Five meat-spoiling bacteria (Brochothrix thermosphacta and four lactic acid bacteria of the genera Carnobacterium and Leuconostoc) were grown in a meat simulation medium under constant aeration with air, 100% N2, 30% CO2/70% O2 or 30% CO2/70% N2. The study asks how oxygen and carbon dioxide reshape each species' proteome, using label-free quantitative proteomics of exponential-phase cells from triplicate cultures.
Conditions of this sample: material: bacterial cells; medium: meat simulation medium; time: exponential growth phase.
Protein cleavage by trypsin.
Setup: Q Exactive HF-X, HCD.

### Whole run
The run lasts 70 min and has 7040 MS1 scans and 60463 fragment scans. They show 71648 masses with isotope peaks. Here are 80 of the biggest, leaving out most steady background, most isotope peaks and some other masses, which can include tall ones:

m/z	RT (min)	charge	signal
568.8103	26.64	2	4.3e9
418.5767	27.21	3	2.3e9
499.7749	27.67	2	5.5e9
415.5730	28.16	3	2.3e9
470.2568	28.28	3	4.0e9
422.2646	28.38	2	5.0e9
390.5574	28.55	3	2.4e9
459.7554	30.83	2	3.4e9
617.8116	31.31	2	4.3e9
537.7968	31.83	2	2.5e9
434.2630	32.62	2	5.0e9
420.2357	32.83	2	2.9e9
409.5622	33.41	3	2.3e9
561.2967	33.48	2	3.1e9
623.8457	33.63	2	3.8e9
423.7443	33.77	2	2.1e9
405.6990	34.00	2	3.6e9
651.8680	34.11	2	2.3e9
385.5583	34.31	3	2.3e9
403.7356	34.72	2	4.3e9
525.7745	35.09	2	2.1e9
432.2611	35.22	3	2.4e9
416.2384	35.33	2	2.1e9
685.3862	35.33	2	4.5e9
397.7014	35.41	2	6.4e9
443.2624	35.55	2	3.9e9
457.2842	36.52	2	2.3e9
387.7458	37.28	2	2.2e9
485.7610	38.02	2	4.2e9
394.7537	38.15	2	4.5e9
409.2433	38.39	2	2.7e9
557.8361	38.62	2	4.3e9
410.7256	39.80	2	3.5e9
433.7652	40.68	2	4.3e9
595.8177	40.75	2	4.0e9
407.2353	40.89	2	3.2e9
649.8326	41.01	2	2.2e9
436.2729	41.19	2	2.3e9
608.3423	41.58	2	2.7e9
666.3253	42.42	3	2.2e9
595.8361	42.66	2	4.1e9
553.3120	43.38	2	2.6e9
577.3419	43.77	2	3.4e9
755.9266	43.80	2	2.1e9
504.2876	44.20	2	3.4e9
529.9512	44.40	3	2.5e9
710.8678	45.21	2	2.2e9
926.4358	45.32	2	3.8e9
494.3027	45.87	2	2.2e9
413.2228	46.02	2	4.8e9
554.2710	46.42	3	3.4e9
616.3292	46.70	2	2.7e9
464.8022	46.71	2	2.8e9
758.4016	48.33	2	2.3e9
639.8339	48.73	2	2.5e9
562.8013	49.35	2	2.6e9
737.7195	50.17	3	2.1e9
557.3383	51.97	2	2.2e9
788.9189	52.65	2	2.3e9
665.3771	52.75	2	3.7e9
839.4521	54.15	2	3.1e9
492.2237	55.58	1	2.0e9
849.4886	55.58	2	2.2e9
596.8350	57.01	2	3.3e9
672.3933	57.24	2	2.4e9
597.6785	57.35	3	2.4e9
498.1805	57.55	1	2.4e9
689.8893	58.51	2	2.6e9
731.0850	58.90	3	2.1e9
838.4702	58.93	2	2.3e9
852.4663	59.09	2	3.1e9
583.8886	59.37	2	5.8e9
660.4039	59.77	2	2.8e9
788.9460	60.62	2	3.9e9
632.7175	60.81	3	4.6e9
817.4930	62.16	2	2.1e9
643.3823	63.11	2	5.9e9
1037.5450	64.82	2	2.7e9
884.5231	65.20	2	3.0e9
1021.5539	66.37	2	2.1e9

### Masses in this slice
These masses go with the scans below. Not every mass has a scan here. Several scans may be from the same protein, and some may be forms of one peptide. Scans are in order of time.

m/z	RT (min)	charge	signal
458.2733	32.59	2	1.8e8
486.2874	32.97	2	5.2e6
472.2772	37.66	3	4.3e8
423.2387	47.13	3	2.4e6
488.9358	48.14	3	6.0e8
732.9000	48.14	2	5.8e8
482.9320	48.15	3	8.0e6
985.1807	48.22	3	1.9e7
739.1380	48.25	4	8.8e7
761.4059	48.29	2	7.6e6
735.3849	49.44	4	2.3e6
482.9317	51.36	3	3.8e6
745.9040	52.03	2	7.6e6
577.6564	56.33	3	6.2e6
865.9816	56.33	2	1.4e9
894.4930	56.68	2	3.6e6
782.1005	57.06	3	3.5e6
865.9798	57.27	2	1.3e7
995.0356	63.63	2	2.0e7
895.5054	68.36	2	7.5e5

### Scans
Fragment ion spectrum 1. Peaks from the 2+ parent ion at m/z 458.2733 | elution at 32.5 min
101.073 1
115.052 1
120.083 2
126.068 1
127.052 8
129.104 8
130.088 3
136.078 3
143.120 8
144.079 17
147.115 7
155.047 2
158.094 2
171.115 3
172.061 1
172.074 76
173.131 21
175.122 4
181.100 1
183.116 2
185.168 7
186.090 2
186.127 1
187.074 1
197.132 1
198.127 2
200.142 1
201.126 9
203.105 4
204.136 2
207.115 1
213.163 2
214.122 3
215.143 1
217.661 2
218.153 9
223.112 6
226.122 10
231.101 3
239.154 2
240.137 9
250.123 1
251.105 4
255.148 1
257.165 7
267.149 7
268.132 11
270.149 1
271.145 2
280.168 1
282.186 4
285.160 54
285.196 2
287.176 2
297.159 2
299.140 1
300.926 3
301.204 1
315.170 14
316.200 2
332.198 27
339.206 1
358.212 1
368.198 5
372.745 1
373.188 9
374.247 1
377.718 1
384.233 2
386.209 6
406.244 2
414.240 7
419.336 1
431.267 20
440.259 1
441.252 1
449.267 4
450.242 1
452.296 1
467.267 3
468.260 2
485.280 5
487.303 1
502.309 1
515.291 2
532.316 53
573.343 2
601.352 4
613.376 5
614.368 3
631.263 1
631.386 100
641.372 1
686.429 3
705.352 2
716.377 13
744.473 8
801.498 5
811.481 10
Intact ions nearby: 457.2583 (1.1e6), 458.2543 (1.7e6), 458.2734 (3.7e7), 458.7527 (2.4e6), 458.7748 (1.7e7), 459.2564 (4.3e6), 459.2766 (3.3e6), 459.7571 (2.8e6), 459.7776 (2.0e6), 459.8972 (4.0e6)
Interpreted peaks:
y1 +K 147.115
y2 +A 218.153
y3 +N 332.198
y4 +V 431.267
y5 +T 532.316
y6 +V 631.386
y6 2+ 316.200
y7 +I 744.473
y8 +G 801.498
b2 +NG 172.074
b3 +I 285.160
b4 +V 384.233
b5 +T 485.280
y1-H2O 129.104
y1-NH3 130.088
y2-H2O 200.142
y2-NH3 201.126
y3-NH3 315.170
y4-NH3 414.240
y5-NH3 515.291
y6-H2O 613.376
b2-NH3 155.047
b3-H2O 267.149
b3-NH3 268.132
b5-H2O 467.267
a2 144.079
a3 257.165
prec-H2O 2+ 449.267
int. GI-CO 143.120
int. NA-CO 158.094
int. GI 171.115
int. IV-CO 185.168
int. NA 186.090
int. VN-CO 186.127
int. IV 213.163
int. VN 214.122
int. TVNA 386.209
Proposed peptide: NGIVTVNAK, almost certain

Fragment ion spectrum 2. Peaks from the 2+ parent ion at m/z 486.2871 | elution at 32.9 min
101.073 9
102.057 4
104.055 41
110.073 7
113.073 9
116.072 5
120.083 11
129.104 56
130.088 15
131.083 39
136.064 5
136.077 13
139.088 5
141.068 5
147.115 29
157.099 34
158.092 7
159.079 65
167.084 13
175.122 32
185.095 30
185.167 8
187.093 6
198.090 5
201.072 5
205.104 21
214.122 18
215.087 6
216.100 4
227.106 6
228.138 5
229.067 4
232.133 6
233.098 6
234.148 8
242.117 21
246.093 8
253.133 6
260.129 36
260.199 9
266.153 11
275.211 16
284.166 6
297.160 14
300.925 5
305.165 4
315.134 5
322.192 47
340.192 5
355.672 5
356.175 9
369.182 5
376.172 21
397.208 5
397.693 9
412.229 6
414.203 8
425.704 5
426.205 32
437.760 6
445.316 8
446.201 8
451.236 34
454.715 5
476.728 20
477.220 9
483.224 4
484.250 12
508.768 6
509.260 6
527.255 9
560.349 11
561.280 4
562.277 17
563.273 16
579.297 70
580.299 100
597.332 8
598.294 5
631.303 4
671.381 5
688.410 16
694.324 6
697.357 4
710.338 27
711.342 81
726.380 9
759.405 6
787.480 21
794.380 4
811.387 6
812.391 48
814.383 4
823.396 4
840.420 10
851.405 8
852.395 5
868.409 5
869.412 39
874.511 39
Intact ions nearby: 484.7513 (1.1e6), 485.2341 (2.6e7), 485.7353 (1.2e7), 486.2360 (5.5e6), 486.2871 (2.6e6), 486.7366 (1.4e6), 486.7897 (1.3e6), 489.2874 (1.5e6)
Interpreted peaks:
y1 +K 147.115
y2 +K 275.211
y4 +AV 445.316
y5 +D 560.349
y6 +Q 688.410
y7 +V 787.480
y8 +S 874.511
y8 2+ 437.760
b2 +PS 185.095
b3 +V 284.166
b4 +Q 412.229
b5 +D 527.255
b6 +A 598.294
b7 +V 697.357
y1-H2O 129.104
y1-NH3 130.088
y6-NH3 671.381
b2-H2O 167.084
b3-H2O 266.153
a2 157.099
imm. Q 101.073
Proposed peptide: PSVQDAVKK, almost certain

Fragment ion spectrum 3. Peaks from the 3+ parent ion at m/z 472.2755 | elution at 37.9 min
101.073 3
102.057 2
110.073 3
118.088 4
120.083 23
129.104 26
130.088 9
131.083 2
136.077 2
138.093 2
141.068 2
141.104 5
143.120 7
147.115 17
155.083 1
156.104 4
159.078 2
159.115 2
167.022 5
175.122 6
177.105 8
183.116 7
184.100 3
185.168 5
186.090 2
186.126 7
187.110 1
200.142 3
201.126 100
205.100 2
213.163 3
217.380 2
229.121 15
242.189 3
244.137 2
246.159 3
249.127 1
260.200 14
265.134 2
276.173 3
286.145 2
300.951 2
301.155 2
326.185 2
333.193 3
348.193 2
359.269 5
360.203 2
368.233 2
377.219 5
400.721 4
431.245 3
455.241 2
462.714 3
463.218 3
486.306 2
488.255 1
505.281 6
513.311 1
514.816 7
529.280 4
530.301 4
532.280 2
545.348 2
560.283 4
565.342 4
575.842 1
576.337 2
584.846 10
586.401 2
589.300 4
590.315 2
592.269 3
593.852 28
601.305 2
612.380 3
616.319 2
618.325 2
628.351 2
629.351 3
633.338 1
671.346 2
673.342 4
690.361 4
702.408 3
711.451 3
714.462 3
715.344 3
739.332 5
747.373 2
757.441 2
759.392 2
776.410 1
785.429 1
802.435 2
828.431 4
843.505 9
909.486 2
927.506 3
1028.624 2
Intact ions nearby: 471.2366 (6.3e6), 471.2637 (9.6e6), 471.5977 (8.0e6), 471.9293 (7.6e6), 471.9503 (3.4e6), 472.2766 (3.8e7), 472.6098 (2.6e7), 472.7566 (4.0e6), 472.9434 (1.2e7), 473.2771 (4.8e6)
Interpreted peaks:
y1 +K 147.115
y2 +I 260.200
y3 +V 359.269
y5 +NI 586.401
y6 +Q 714.462
y7 +E 843.505
y8 2+ +K 486.306
y9 +G 1028.624
y9 2+ 514.816
y10 2+ +T 565.342
y11 2+ +G 593.852
b2 +DL 229.121
b3 +G 286.145
y1-H2O 129.104
y1-NH3 130.088
y2-H2O 242.189
y11-H2O 2+ 584.846
a2 201.126
int. GT-CO 131.083
int. GT-H2O 141.068
int. GT 159.078
int. IV-CO 185.168
int. GK 186.126
int. IV 213.163
imm. Q 101.073
imm. E 102.057
Proposed peptide: DLGTGKEQNIVIK, almost certain
Another precursor seems to contribute: GFFEDSNK/2 at m/z 472.22, with b2 205.100, y3 348.193, y4 463.218, y5 592.269, y6 739.332

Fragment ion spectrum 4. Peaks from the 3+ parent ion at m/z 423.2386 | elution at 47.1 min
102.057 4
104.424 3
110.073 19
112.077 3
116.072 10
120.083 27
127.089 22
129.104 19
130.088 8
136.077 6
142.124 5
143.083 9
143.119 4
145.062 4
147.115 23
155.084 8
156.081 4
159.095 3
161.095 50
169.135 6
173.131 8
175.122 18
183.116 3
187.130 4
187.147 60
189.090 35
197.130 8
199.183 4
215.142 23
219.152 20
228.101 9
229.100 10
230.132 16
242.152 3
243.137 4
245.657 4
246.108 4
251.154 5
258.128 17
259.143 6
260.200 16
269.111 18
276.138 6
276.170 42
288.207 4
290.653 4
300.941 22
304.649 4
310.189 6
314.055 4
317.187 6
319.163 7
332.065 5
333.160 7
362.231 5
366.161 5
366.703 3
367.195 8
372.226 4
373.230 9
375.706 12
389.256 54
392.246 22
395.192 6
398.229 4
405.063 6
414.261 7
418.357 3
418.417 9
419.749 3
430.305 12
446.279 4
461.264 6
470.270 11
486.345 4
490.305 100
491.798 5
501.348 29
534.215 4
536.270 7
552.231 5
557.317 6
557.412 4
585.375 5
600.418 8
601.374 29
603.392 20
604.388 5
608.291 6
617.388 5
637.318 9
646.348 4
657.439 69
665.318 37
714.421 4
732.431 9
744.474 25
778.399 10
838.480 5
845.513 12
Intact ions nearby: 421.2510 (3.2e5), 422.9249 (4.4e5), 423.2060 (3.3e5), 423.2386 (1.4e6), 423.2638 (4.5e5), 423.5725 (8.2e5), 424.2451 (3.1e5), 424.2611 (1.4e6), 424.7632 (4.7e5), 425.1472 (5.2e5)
Interpreted peaks:
y1 +R 175.122
y2 +T 276.170
y3 +L 389.256
y4 +T 490.305
y4 2+ 245.657
y5 +I 603.392
y6 +E 732.431
y7 +L 845.513
y8 2+ +H 491.798
y9 2+ +M 557.317
b2 +GP 155.084
b5 +MHL 536.270
b6 +E 665.318
b6 2+ 333.160
b7 +I 778.399
y2-NH3 259.143
y3-NH3 372.226
y5-H2O 585.375
y6-H2O 714.421
y7-H2O 2+ 414.261
a2 127.089
a3 258.128
a6 637.318
int. PMH 366.161
int. PMHLE 608.291
imm. E 102.057
imm. H 110.073
Proposed peptide: GPMHLEITLTR, almost certain

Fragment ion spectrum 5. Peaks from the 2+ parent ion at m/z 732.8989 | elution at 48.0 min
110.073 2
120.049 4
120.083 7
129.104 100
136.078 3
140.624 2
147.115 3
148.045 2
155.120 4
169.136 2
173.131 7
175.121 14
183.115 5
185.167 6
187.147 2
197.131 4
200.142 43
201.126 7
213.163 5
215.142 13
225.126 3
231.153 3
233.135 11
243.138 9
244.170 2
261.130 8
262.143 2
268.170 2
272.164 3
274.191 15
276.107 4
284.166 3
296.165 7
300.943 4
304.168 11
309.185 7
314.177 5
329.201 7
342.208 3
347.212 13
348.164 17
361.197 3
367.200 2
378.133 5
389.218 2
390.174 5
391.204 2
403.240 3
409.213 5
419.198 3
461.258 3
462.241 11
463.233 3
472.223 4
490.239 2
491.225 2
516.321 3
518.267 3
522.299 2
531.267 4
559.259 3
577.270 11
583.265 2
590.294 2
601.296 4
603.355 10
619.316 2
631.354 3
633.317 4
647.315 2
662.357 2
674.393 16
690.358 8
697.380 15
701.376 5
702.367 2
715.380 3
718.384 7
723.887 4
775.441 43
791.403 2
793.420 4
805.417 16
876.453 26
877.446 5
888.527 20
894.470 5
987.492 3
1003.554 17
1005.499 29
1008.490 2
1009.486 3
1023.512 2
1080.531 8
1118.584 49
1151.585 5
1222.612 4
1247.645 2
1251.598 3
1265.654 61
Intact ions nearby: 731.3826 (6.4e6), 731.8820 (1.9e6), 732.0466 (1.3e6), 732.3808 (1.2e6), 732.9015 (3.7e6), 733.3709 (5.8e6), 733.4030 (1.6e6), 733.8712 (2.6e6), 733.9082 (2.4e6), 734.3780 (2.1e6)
Interpreted peaks:
y1 +R 175.121
y2 +E 304.168
y3 +V 403.240
y4 +L 516.321
y5 +S 603.355
y6 +A 674.393
y7 +T 775.441
y8 +I 888.527
y9 +D 1003.554
y10 +D 1118.584
y11 +F 1265.654
y12 2+ +K 697.380
b2 +AK 200.142
b3 +F 347.212
b4 +D 462.241
b5 +D 577.270
b6 +I 690.358
b7 +T 791.403
y11-H2O 1247.645
b2-NH3 183.115
b3-H2O 329.201
b5-H2O 559.259
a6 662.357
prec-H2O 2+ 723.887
int. SL-CO 173.131
int. LV-CO 185.167
int. IT-CO 187.147
int. IT-H2O 197.131
int. SL 201.126
int. LV 213.163
int. IT 215.142
int. ASL 272.164
int. LVE 342.208
int. FDD 378.133
int. KFD 391.204
imm. F 120.083
Proposed peptide: AKFDDITASLVER, almost certain
Another precursor seems to contribute: ELAAGETGDVIFDK/2 at m/z 732.88, with y1 147.115, b2 243.138, y2 262.143, b3 314.177, y3 409.213, y4 522.299, y7 793.420, y8 894.470, y9 1023.512, y10 1080.531, y12 1222.612

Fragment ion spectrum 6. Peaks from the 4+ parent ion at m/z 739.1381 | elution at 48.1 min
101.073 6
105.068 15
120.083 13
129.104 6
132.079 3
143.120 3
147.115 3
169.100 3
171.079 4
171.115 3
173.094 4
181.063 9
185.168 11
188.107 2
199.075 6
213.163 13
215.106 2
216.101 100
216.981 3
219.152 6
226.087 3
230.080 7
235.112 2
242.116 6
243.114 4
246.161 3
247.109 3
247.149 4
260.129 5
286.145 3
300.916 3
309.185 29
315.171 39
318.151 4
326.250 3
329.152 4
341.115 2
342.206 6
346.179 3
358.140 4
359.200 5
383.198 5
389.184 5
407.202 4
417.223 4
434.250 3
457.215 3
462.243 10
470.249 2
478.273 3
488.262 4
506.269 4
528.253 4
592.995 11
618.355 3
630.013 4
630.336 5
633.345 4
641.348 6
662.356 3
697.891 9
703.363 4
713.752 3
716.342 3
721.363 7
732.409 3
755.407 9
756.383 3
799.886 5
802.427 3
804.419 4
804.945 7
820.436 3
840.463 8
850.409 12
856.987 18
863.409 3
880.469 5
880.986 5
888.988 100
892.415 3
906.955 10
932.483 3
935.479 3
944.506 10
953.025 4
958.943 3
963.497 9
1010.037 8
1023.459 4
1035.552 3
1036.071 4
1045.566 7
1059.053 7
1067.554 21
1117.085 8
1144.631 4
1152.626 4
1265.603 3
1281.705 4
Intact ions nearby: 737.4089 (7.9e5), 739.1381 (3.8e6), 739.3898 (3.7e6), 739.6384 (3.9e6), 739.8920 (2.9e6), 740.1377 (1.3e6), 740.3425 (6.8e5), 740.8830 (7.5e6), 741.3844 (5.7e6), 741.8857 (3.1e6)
Interpreted peaks:
y1 +K 147.115
y5 618.355
y7 +GE 804.419
y8 +Q 932.483
y9 +L 1045.566
y10 +V 1144.631
y11 +H 1281.705
y11 2+ 641.348
y12 2+ +I 697.891
y13 2+ +D 755.407
y14 2+ +V 804.945
y15 2+ +A 840.463
y16 2+ +P 888.988
y16 3+ 592.995
y17 2+ +Q 953.025
y18 2+ +N 1010.037
y19 2+ +D 1067.554
y20 2+ +V 1117.085
y21 2+ +A 1152.626
y22 3+ +T 802.427
b2 +SQ 216.101
b3 +V 315.171
b4 +F 462.243
b7 +STA 721.363
b8 +V 820.436
y1-H2O 129.104
y16-CH4SO 2+ 856.987
y16-NH3 2+ 880.469
y17-NH3 2+ 944.506
y19-CH4SO 2+ 1035.552
y19-NH3 2+ 1059.053
b2-NH3 199.075
a2 188.107
a4 434.250
int. AV-CO 143.120
int. PA 169.100
int. AV 171.115
int. TA 173.094
int. VL-CO 185.168
int. VL 213.163
int. VD 215.106
int. VF-CO 219.152
int. DN 230.080
int. FS 235.112
int. STA-H2O 242.116
int. NQ 243.114
int. VF 247.149
int. STA 260.129
int. AVD 286.145
int. VDN 329.152
int. DNQ 358.140
int. STAV 359.200
int. PAVD 383.198
int. PAVDIH 633.345
imm. Q 101.073
imm. F 120.083
Proposed peptide: SQVFSTAVDNQPAVDIHVLQGERPM(ox)AK, almost certain

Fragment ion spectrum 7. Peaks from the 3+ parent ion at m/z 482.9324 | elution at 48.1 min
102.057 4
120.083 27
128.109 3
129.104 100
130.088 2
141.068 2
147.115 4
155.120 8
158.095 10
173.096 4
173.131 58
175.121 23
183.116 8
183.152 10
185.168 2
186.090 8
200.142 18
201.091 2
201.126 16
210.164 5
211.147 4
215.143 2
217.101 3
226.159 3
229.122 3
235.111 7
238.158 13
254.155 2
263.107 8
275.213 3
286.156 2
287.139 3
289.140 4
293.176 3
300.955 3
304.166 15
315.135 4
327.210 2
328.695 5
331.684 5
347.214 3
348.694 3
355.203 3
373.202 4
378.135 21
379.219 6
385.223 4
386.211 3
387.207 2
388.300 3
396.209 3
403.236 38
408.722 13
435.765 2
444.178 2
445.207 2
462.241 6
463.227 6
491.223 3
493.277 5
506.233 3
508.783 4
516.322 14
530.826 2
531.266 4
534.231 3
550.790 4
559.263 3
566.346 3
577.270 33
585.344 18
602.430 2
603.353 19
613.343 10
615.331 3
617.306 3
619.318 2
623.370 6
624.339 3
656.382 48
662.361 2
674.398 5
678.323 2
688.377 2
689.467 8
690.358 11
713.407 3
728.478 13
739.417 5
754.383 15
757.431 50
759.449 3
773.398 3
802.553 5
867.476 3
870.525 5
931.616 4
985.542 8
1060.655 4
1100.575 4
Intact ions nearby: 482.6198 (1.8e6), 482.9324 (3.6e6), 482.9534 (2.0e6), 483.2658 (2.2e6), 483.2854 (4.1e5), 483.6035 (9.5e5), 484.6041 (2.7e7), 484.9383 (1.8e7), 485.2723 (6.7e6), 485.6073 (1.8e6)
Against scan 5, this peptide measures about 18.01 Da lighter. Recurring here: that scan's b3, b4, b5, b6, y1, y2, y3 and y4. Moved by the same mass: that scan's y5 to 585.344, y6 to 656.382, y7 to 757.431, y8 to 870.525, y9 to 985.542.
Interpreted peaks:
y1 +R 175.121
y2 +E 304.166
y3 +V 403.236
y4 +L 516.322
y5 +S(-h2o) 585.344
y5 2+ 293.176
y6 +A 656.382
y6 2+ 328.695
y7 +T 757.431
y7 2+ 379.219
y8 +I 870.525
y8 2+ 435.765
y9 +D 985.542
y9 2+ 493.277
y10 +D 1100.575
y10 2+ 550.790
y12 2+ +KF 688.377
b2 +AK 200.142
b3 +F 347.214
b4 +D 462.241
b5 +D 577.270
b5 2+ 289.140
b6 +I 690.358
b7 2+ +T 396.209
y1-NH3 158.095
y2-H2O 286.156
y2-NH3 287.139
y3-H2O 385.223
y3-NH3 386.211
y7-H2O 739.417
b2-NH3 183.116
b5-H2O 559.263
b7-H2O 773.398
a6 662.361
int. AS(-h2o) 141.068
int. TA 173.096
int. DI-CO 201.126
int. IT 215.143
int. DI 229.122
int. FD-CO 235.111
int. AS(-h2o)L 254.155
int. FD 263.107
int. ITAS(-h2o) 355.203
int. FDD 378.135
int. FDDI 491.223
int. KFDD 506.233
imm. E 102.057
imm. F 120.083
Proposed peptide: AKFDDITAS(-h2o)LVER, highly likely

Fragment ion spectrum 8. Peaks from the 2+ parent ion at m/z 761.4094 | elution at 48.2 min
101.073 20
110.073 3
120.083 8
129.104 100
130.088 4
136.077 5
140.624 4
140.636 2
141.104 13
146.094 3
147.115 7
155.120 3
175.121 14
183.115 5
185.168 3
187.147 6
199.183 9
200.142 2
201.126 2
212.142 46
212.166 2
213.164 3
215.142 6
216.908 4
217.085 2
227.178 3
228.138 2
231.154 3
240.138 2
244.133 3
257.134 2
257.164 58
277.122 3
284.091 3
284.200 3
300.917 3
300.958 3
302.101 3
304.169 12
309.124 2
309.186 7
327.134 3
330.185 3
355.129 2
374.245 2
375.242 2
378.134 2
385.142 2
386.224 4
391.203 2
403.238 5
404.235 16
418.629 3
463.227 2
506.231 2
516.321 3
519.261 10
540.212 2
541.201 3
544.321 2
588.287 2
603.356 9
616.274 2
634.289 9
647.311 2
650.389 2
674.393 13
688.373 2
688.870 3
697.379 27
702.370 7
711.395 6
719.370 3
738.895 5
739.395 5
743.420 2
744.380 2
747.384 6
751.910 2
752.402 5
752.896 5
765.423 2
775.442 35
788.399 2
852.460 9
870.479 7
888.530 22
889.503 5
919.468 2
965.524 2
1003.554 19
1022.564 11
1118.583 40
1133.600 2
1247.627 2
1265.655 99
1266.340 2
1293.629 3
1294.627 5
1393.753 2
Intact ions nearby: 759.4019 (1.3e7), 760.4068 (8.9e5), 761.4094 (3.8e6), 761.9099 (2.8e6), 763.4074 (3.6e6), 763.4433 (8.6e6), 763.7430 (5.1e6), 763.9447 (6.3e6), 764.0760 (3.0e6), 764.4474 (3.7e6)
Compared with scan 5, the neutral mass is about 57.02 Da heavier. Shared peaks include that scan's y5, y6, y7, y8, y9, y10, y11 and y12 2+. Moved by the same mass: scan 5's b2 to 257.164, b3 to 404.235, b4 to 519.261, b5 to 634.289, b6 to 747.384.
Interpreted peaks:
y1 +R 175.121
y2 +E 304.169
y3 +V 403.238
y4 +L 516.321
y5 +S 603.356
y6 +A 674.393
y7 +T 775.442
y8 +I 888.530
y9 +D 1003.554
y10 +D 1118.583
y11 +F 1265.655
y12 +K 1393.753
y12 2+ 697.379
b2 +(cam)-AK 257.164
b3 +F 404.235
b4 +D 519.261
b5 +D 634.289
b6 +I 747.384
b8 +TA 919.468
y12-H2O 2+ 688.373
y12-NH3 2+ 688.870
b2-NH3 240.138
b3-H2O 386.224
a1 101.073
prec-H2O 2+ 752.402
prec-NH3 2+ 752.896
int. SL-H2O 183.115
int. LV-CO 185.168
int. IT-CO 187.147
int. SL 201.126
int. LV 213.164
int. IT 215.142
int. FDD 378.134
int. KFD 391.203
int. KFDD 506.231
imm. F 120.083
Proposed peptide: (cam)-AKFDDITASLVER, highly likely

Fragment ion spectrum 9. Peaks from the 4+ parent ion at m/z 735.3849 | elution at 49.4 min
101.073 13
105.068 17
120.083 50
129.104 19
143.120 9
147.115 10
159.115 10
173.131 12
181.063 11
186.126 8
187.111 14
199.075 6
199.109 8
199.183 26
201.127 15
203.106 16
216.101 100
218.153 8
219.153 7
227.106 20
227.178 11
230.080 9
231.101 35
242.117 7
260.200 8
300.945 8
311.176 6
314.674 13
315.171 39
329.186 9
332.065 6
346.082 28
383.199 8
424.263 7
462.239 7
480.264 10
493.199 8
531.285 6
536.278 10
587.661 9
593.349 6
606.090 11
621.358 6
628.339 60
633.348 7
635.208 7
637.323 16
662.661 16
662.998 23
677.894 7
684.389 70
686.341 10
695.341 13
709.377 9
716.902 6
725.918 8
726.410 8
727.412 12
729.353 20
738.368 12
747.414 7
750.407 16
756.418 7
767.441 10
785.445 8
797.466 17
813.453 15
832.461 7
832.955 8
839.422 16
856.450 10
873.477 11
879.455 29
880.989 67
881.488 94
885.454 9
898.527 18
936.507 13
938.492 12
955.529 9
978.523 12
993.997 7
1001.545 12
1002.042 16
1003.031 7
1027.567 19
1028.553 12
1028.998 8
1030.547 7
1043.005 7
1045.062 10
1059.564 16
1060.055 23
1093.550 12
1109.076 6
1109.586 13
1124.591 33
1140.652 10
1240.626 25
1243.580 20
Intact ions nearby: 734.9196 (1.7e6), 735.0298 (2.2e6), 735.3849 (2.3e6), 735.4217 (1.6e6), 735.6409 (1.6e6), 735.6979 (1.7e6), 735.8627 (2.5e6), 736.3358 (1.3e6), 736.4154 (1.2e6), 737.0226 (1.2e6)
Compared with scan 6, the neutral mass is about 15.01 Da lighter. Recurring here: that scan's b2, b3, b4 and y1. Shifted by that mass, divided by the ion's charge: that scan's y19 2+ to 1060.055, y20 2+ to 1109.586.
Interpreted peaks:
y1 +K 147.115
y2 +A 218.153
y11 2+ 633.348
y13 2+ +DI 747.414
y15 2+ +AV 832.461
y16 2+ +P 880.989
y16 3+ 587.661
y19 2+ +DN(deam)Q 1060.055
y20 2+ +V 1109.586
b2 +SQ 216.101
b3 +V 315.171
b4 +F 462.239
y1-H2O 129.104
y2-NH3 201.127
y17-NH3 2+ 936.507
b2-NH3 199.075
b19-H2O 2+ 1003.031
int. PAVD 383.199
imm. Q 101.073
imm. F 120.083
y15 2+ isotope 832.955
y16 2+ isotope 881.488
Proposed peptide: SQVFSTAVDN(deam)QPAVDIHVLQGERPMAK, more likely than not; else SQVFSTAVDNQPAVDIHVLQGERPMAK as its M+1 isotope, less likely; else SQVFSTAVDNQ(deam)PAVDIHVLQGERPMAK, less likely

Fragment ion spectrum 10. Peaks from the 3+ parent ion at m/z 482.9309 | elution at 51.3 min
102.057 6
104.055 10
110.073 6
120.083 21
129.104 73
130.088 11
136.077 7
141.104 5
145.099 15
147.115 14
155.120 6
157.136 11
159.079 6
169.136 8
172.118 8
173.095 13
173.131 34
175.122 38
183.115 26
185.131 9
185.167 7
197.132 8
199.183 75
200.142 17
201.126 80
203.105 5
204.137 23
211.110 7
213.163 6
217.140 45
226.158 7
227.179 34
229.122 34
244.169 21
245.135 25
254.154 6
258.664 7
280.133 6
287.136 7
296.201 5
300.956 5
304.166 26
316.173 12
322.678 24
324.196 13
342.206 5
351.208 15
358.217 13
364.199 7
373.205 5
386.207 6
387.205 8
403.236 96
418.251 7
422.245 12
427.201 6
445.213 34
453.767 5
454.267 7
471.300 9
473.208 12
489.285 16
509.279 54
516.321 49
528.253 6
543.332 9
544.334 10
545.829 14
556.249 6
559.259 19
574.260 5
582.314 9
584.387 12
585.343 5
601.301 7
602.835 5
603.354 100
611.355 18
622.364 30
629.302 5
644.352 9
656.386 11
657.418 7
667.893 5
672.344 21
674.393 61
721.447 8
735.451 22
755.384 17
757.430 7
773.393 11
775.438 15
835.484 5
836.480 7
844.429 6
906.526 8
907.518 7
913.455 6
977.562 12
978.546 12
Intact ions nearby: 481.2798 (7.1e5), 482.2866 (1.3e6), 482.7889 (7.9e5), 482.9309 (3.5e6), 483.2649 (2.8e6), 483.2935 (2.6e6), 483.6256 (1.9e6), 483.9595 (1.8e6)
Interpreted peaks:
y1 +R 175.122
y2 +E 304.166
y3 +V 403.236
y4 +L 516.321
y4 2+ 258.664
y5 +S 603.354
y6 +A 674.393
y7 +T 775.438
b2 +AK 200.142
b5 +FDD(-h2o) 559.259
b5 2+ 280.133
b6 +I 672.344
b7 +T 773.393
b8 +A 844.429
y2-NH3 287.136
y3-NH3 386.207
y5-H2O 585.343
y6-H2O 656.386
y7-H2O 757.430
b2-NH3 183.115
b4-NH3 445.213
b7-H2O 755.384
b9-H2O 913.455
a6 644.352
int. LVE-H2O 324.196
int. LVE 342.206
int. FDD(-h2o)I 473.208
imm. E 102.057
imm. F 120.083
Proposed peptide: AKFDD(-h2o)ITASLVER, about even; else AKFD(-h2o)DITASLVER, about even

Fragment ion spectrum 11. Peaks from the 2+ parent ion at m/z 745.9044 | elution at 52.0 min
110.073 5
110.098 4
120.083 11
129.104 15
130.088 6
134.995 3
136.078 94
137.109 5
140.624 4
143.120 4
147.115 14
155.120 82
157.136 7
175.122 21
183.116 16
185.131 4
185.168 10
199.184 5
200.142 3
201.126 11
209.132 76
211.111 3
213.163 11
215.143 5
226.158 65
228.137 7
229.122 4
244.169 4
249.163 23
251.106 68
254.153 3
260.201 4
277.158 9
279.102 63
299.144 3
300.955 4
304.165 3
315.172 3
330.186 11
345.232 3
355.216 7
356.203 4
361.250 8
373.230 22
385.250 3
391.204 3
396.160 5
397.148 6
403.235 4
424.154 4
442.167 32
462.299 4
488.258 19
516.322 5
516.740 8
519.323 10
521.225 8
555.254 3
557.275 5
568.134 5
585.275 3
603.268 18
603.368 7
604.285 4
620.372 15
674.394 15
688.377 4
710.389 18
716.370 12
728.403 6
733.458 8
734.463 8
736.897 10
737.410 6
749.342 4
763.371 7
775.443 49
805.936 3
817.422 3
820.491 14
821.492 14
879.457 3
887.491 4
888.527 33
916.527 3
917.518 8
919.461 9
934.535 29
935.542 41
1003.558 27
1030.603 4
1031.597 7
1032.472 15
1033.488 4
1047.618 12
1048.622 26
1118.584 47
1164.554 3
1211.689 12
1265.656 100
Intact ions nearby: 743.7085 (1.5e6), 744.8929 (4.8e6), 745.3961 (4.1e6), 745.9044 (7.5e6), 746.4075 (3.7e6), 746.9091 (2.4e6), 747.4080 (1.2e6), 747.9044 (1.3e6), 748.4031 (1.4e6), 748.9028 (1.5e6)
Compared with scan 5, this peptide measures about 26.01 Da heavier. Recurring here: scan 5's y3, y4, y6, y7, y8, y9, y10 and y11. Moved by the same mass: scan 5's b2 to 226.158, b3 to 373.230, b4 to 488.258, b6 to 716.370, b7 to 817.422.
Interpreted peaks:
y1 +R 175.122
y2 +E 304.165
y3 +V 403.235
y4 +L 516.322
y6 +AS 674.394
y7 +T 775.443
y8 +I 888.527
y9 +D 1003.558
y10 +D 1118.584
y11 +F 1265.656
b2 +(+26)-AK 226.158
b3 +F 373.230
b4 +D 488.258
b6 +DI 716.370
b7 +T 817.422
y12-H2O 2+ 688.377
b2-NH3 209.132
b3-H2O 355.216
b3-NH3 356.203
b5-H2O 585.275
a3 345.232
prec-H2O 2+ 736.897
int. KFD 391.204
imm. F 120.083
Proposed peptide: (+26)-AKFDDITASLVER, more likely than not

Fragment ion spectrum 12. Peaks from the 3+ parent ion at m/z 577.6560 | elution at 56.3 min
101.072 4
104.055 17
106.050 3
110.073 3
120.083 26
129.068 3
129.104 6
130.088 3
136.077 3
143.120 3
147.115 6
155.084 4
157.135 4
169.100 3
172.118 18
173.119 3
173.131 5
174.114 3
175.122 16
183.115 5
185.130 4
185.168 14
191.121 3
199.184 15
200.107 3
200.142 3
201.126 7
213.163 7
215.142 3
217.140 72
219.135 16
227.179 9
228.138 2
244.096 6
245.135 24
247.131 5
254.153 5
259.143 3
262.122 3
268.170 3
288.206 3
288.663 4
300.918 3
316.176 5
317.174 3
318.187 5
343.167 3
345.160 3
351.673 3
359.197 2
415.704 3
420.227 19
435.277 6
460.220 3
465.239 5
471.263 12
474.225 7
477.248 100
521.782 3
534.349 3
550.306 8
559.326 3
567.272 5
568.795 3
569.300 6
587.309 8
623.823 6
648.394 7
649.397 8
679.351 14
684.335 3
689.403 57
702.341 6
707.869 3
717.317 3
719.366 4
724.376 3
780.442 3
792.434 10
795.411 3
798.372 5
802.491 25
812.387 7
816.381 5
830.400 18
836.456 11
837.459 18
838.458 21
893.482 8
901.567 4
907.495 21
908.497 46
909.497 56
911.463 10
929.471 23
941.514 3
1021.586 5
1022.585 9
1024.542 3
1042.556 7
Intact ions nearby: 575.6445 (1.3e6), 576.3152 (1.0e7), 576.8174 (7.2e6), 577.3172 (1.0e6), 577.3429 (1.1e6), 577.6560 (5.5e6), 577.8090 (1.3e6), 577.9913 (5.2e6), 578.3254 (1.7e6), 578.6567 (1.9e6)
Interpreted peaks:
y1 +R 175.122
y4 +GST 420.227
y5 +G 477.248
y6 2+ +V 288.663
y7 +L 689.403
y8 +I 802.491
y9 +V 901.567
b2 +LS 201.126
b4 +AS 359.197
b5 +D 474.225
b6 +I 587.309
b7 +D 702.341
b8 +Q 830.400
b9 +V 929.471
b10 +I 1042.556
y2-NH3 259.143
y5-NH3 460.220
b2-H2O 183.115
b3-H2O 254.153
b6-H2O 569.300
b7-H2O 684.335
b8-H2O 812.387
b9-H2O 911.463
b10-H2O 1024.542
a2 173.131
int. DQV 343.167
imm. Q 101.072
Proposed peptide: LSASDIDQVILVGGSTR, almost certain
Another precursor seems to contribute: MLAGMNVFIR/2 at m/z 576.31, with b2 245.135, y2 288.206, b3 316.176, y3 435.277, y4 534.349, y5 648.394, y7 836.456, y8 907.495

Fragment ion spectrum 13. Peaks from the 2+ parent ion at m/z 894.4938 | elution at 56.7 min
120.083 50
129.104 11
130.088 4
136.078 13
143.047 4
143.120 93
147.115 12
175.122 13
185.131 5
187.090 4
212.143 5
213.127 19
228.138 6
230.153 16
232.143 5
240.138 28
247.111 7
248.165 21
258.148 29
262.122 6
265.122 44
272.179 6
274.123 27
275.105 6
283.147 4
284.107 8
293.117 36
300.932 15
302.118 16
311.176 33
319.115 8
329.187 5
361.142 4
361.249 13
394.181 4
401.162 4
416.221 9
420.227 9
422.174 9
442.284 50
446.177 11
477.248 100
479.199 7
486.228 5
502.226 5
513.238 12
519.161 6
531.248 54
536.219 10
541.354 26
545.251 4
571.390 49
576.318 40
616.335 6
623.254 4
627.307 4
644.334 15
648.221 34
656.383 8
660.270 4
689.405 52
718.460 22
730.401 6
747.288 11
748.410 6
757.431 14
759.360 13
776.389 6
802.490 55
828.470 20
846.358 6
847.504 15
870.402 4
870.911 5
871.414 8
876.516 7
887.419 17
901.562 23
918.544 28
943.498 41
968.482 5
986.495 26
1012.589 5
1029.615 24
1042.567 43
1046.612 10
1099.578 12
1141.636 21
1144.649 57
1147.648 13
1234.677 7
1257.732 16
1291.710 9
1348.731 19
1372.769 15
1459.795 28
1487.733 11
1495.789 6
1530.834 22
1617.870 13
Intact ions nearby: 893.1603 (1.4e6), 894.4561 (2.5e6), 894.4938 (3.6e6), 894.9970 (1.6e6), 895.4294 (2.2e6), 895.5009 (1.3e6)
Against scan 12, the neutral mass is about 57.03 Da heavier. Recurring here: that scan's y1, y4, y5, y7, y8 and y9. Moved by the same mass: that scan's b2 to 258.148, b4 to 416.221, b5 to 531.248, b6 to 644.334, b7 to 759.360.
Interpreted peaks:
y1 +R 175.122
y4 +GST 420.227
y5 +G 477.248
y6 +V 576.318
y7 +L 689.405
y8 +I 802.490
y9 +V 901.562
y10 +Q 1029.615
y11 +D 1144.649
y12 +I 1257.732
y13 +D 1372.769
y14 +S 1459.795
y14 2+ 730.401
y15 +A 1530.834
y16 +S 1617.870
b2 +(cam)-LS 258.148
b3 +A 329.187
b4 +S 416.221
b5 +D 531.248
b6 +I 644.334
b7 +D 759.360
b8 +Q 887.419
b9 +V 986.495
b10 +I 1099.578
y10-NH3 1012.589
b2-H2O 240.138
b3-H2O 311.176
b5-H2O 513.238
b8-NH3 870.402
b9-H2O 968.482
b15-NH3 1495.789
a1 143.120
a2 230.153
a6 616.335
int. QV 228.138
int. SASD 361.142
Proposed peptide: (cam)-LSASDIDQVILVGGSTR, more likely than not

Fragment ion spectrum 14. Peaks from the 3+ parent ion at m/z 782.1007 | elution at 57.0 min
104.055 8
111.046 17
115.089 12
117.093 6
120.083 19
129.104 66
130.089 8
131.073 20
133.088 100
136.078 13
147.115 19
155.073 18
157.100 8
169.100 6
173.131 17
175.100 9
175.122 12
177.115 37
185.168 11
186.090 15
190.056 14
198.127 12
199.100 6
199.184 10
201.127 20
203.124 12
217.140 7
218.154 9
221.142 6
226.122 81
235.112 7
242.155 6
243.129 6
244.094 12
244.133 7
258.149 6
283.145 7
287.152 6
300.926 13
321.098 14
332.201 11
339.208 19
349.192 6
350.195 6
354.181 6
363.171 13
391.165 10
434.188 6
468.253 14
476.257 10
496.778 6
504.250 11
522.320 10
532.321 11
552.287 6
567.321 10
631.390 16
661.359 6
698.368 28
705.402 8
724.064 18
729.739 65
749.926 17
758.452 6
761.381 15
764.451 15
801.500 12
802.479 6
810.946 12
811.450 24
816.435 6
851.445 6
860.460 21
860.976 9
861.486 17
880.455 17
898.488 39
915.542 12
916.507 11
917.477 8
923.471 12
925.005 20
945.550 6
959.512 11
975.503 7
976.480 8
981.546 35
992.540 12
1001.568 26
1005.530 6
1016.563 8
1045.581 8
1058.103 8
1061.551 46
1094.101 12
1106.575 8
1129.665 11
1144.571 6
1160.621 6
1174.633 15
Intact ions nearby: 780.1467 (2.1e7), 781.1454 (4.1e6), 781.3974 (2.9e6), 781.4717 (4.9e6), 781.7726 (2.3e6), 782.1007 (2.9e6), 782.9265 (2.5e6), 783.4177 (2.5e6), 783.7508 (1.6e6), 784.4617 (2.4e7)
Interpreted peaks:
y1 +K 147.115
y2 +A 218.154
y3 +N 332.201
y5 +TV 532.321
y6 +V 631.390
y8 +GI 801.500
y9 +N 915.542
y10 2+ +K 522.320
y15 2+ 810.946
y17 2+ +EV 925.005
y18 2+ +I 981.546
y19 2+ +Q 1045.581
y20 2+ +P 1094.101
y20 3+ 729.739
b2 +GV 157.100
y1-NH3 130.089
y2-NH3 201.127
y5-NH3 2+ 258.149
b7-H2O 705.402
a2 129.104
int. PQI 339.208
int. PQIE 468.253
int. PQIEV 567.321
imm. F 120.083
y15 2+ isotope 811.450
Proposed peptide: GVPQIEVSFDIDKNGIVTVNAK as its M+1 isotope, highly likely

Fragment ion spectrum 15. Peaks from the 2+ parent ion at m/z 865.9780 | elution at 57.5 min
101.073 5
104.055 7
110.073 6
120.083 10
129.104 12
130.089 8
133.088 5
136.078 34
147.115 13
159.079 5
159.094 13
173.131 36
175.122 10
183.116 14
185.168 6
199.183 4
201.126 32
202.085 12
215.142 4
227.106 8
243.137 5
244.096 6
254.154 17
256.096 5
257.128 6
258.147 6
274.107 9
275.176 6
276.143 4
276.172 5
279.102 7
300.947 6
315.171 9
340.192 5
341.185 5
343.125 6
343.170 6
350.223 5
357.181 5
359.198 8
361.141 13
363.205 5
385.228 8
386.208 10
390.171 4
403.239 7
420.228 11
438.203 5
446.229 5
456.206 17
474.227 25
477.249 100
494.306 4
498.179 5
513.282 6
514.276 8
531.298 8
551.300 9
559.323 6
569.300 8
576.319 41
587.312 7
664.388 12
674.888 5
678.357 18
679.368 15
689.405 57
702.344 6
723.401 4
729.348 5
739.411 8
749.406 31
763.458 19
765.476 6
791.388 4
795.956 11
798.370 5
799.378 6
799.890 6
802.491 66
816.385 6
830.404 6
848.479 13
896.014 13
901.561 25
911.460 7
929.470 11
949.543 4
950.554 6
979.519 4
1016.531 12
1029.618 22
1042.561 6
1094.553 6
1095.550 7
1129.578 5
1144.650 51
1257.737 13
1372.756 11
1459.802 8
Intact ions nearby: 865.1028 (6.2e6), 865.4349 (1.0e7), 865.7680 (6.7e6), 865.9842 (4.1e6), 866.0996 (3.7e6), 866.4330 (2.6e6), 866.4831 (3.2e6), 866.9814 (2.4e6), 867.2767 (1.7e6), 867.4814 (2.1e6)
The same neutral mass as scan 12, in a different charge state. Recurring here: that scan's b9, b10, y1, y4, y5, y7, y8 and y9.
Interpreted peaks:
y1 +R 175.122
y2 +T 276.172
y3 +S 363.205
y4 +G 420.228
y5 +G 477.249
y6 +V 576.319
y7 +L 689.405
y8 +I 802.491
y9 +V 901.561
y10 +Q 1029.618
y11 +D 1144.650
y12 +I 1257.737
y13 +D 1372.756
y14 +S 1459.802
b2 +LS 201.126
b4 +AS 359.198
b5 +D 474.227
b6 +I 587.312
b7 +D 702.344
b8 +Q 830.404
b9 +V 929.470
b10 +I 1042.561
b2-H2O 183.116
b3-H2O 254.154
b4-H2O 341.185
b6-H2O 569.300
b9-H2O 911.460
a2 173.131
a5 446.229
int. SA 159.079
int. DQ 244.096
int. ASD-H2O 256.096
int. ASD 274.107
int. IDQ 357.181
int. SASD 361.141
imm. Q 101.073
Proposed peptide: LSASDIDQVILVGGSTR, almost certain
Another precursor seems to contribute: SNLVHLVWNDGTYDMVAFQQQK/3 at m/z 865.10, with y1 147.115, b2 202.085, y2 275.176, b3 315.171, y3 403.239, y4 531.298, b5 551.300, b6 664.388, y6 749.406, b7 763.458, y7 848.479, b8 949.543, y8 979.519, y9 1094.553

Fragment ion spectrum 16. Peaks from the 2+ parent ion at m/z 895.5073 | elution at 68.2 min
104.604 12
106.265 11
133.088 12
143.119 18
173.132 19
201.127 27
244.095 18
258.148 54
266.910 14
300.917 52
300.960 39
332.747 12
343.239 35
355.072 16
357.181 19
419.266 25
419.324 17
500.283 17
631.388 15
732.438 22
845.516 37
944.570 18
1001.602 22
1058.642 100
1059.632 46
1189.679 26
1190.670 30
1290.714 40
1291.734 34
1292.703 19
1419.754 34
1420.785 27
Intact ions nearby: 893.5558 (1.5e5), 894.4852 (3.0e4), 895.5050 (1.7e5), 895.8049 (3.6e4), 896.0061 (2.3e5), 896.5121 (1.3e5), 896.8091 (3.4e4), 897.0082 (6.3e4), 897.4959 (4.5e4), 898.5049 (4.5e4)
Interpreted peaks:
y5 631.388
y6 +T 732.438
y7 +L 845.516
y8 +V 944.570
y9 +G 1001.602
y10 +G 1058.642
y11 +M 1189.679
y12 +T 1290.714
y13 +E 1419.754
b2 +SL 201.127
b3 +G 258.148
b5 +IE 500.283
a2 173.132
Proposed peptide: SLGIETMGGVLTTLIER, almost certain

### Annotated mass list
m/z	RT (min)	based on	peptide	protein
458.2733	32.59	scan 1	NGIVTVNAK	dnaK
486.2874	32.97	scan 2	PSVQDAVKK	dnaK
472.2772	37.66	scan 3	DLGTGKEQNIVIK	dnaK
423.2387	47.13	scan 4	GPMHLEITLTR	dnaK
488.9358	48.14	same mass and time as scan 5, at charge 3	AKFDDITASLVER	dnaK
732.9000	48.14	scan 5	AKFDDITASLVER	dnaK
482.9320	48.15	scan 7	AKFDDITAS(-h2o)LVER	dnaK
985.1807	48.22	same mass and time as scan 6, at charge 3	SQVFSTAVDNQPAVDIHVLQGERPM(ox)AK	dnaK
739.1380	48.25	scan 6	SQVFSTAVDNQPAVDIHVLQGERPM(ox)AK	dnaK
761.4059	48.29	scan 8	(cam)-AKFDDITASLVER	dnaK
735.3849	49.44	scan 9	SQVFSTAVDN(deam)QPAVDIHVLQGERPMAK (modification uncertain)	dnaK
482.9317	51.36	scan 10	AKFDD(-h2o)ITASLVER (site uncertain)	dnaK
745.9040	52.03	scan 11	(+26)-AKFDDITASLVER (uncertain)	dnaK, if the peptide is right
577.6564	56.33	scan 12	LSASDIDQVILVGGSTR	dnaK
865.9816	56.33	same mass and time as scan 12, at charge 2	LSASDIDQVILVGGSTR	dnaK
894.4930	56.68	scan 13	(cam)-LSASDIDQVILVGGSTR (uncertain)	dnaK, if the peptide is right
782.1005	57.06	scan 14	GVPQIEVSFDIDKNGIVTVNAK as its M+1 isotope	dnaK
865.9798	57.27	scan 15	LSASDIDQVILVGGSTR	dnaK
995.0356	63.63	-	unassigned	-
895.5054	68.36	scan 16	SLGIETMGGVLTTLIER	dnaK

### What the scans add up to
- Scans 1, 2, 3, 4, 5, 6, 7, 8, 9, 10, 12, 14, 15 and 16: 9 peptides of Chaperone protein DnaK (dnaK, A0A1D2KP24). These scans cover residues 262-285, 299-315, 317-325, 368-384, 393-419 and 438-472 of its 612 residues. Scans 11 and 13 may belong here too.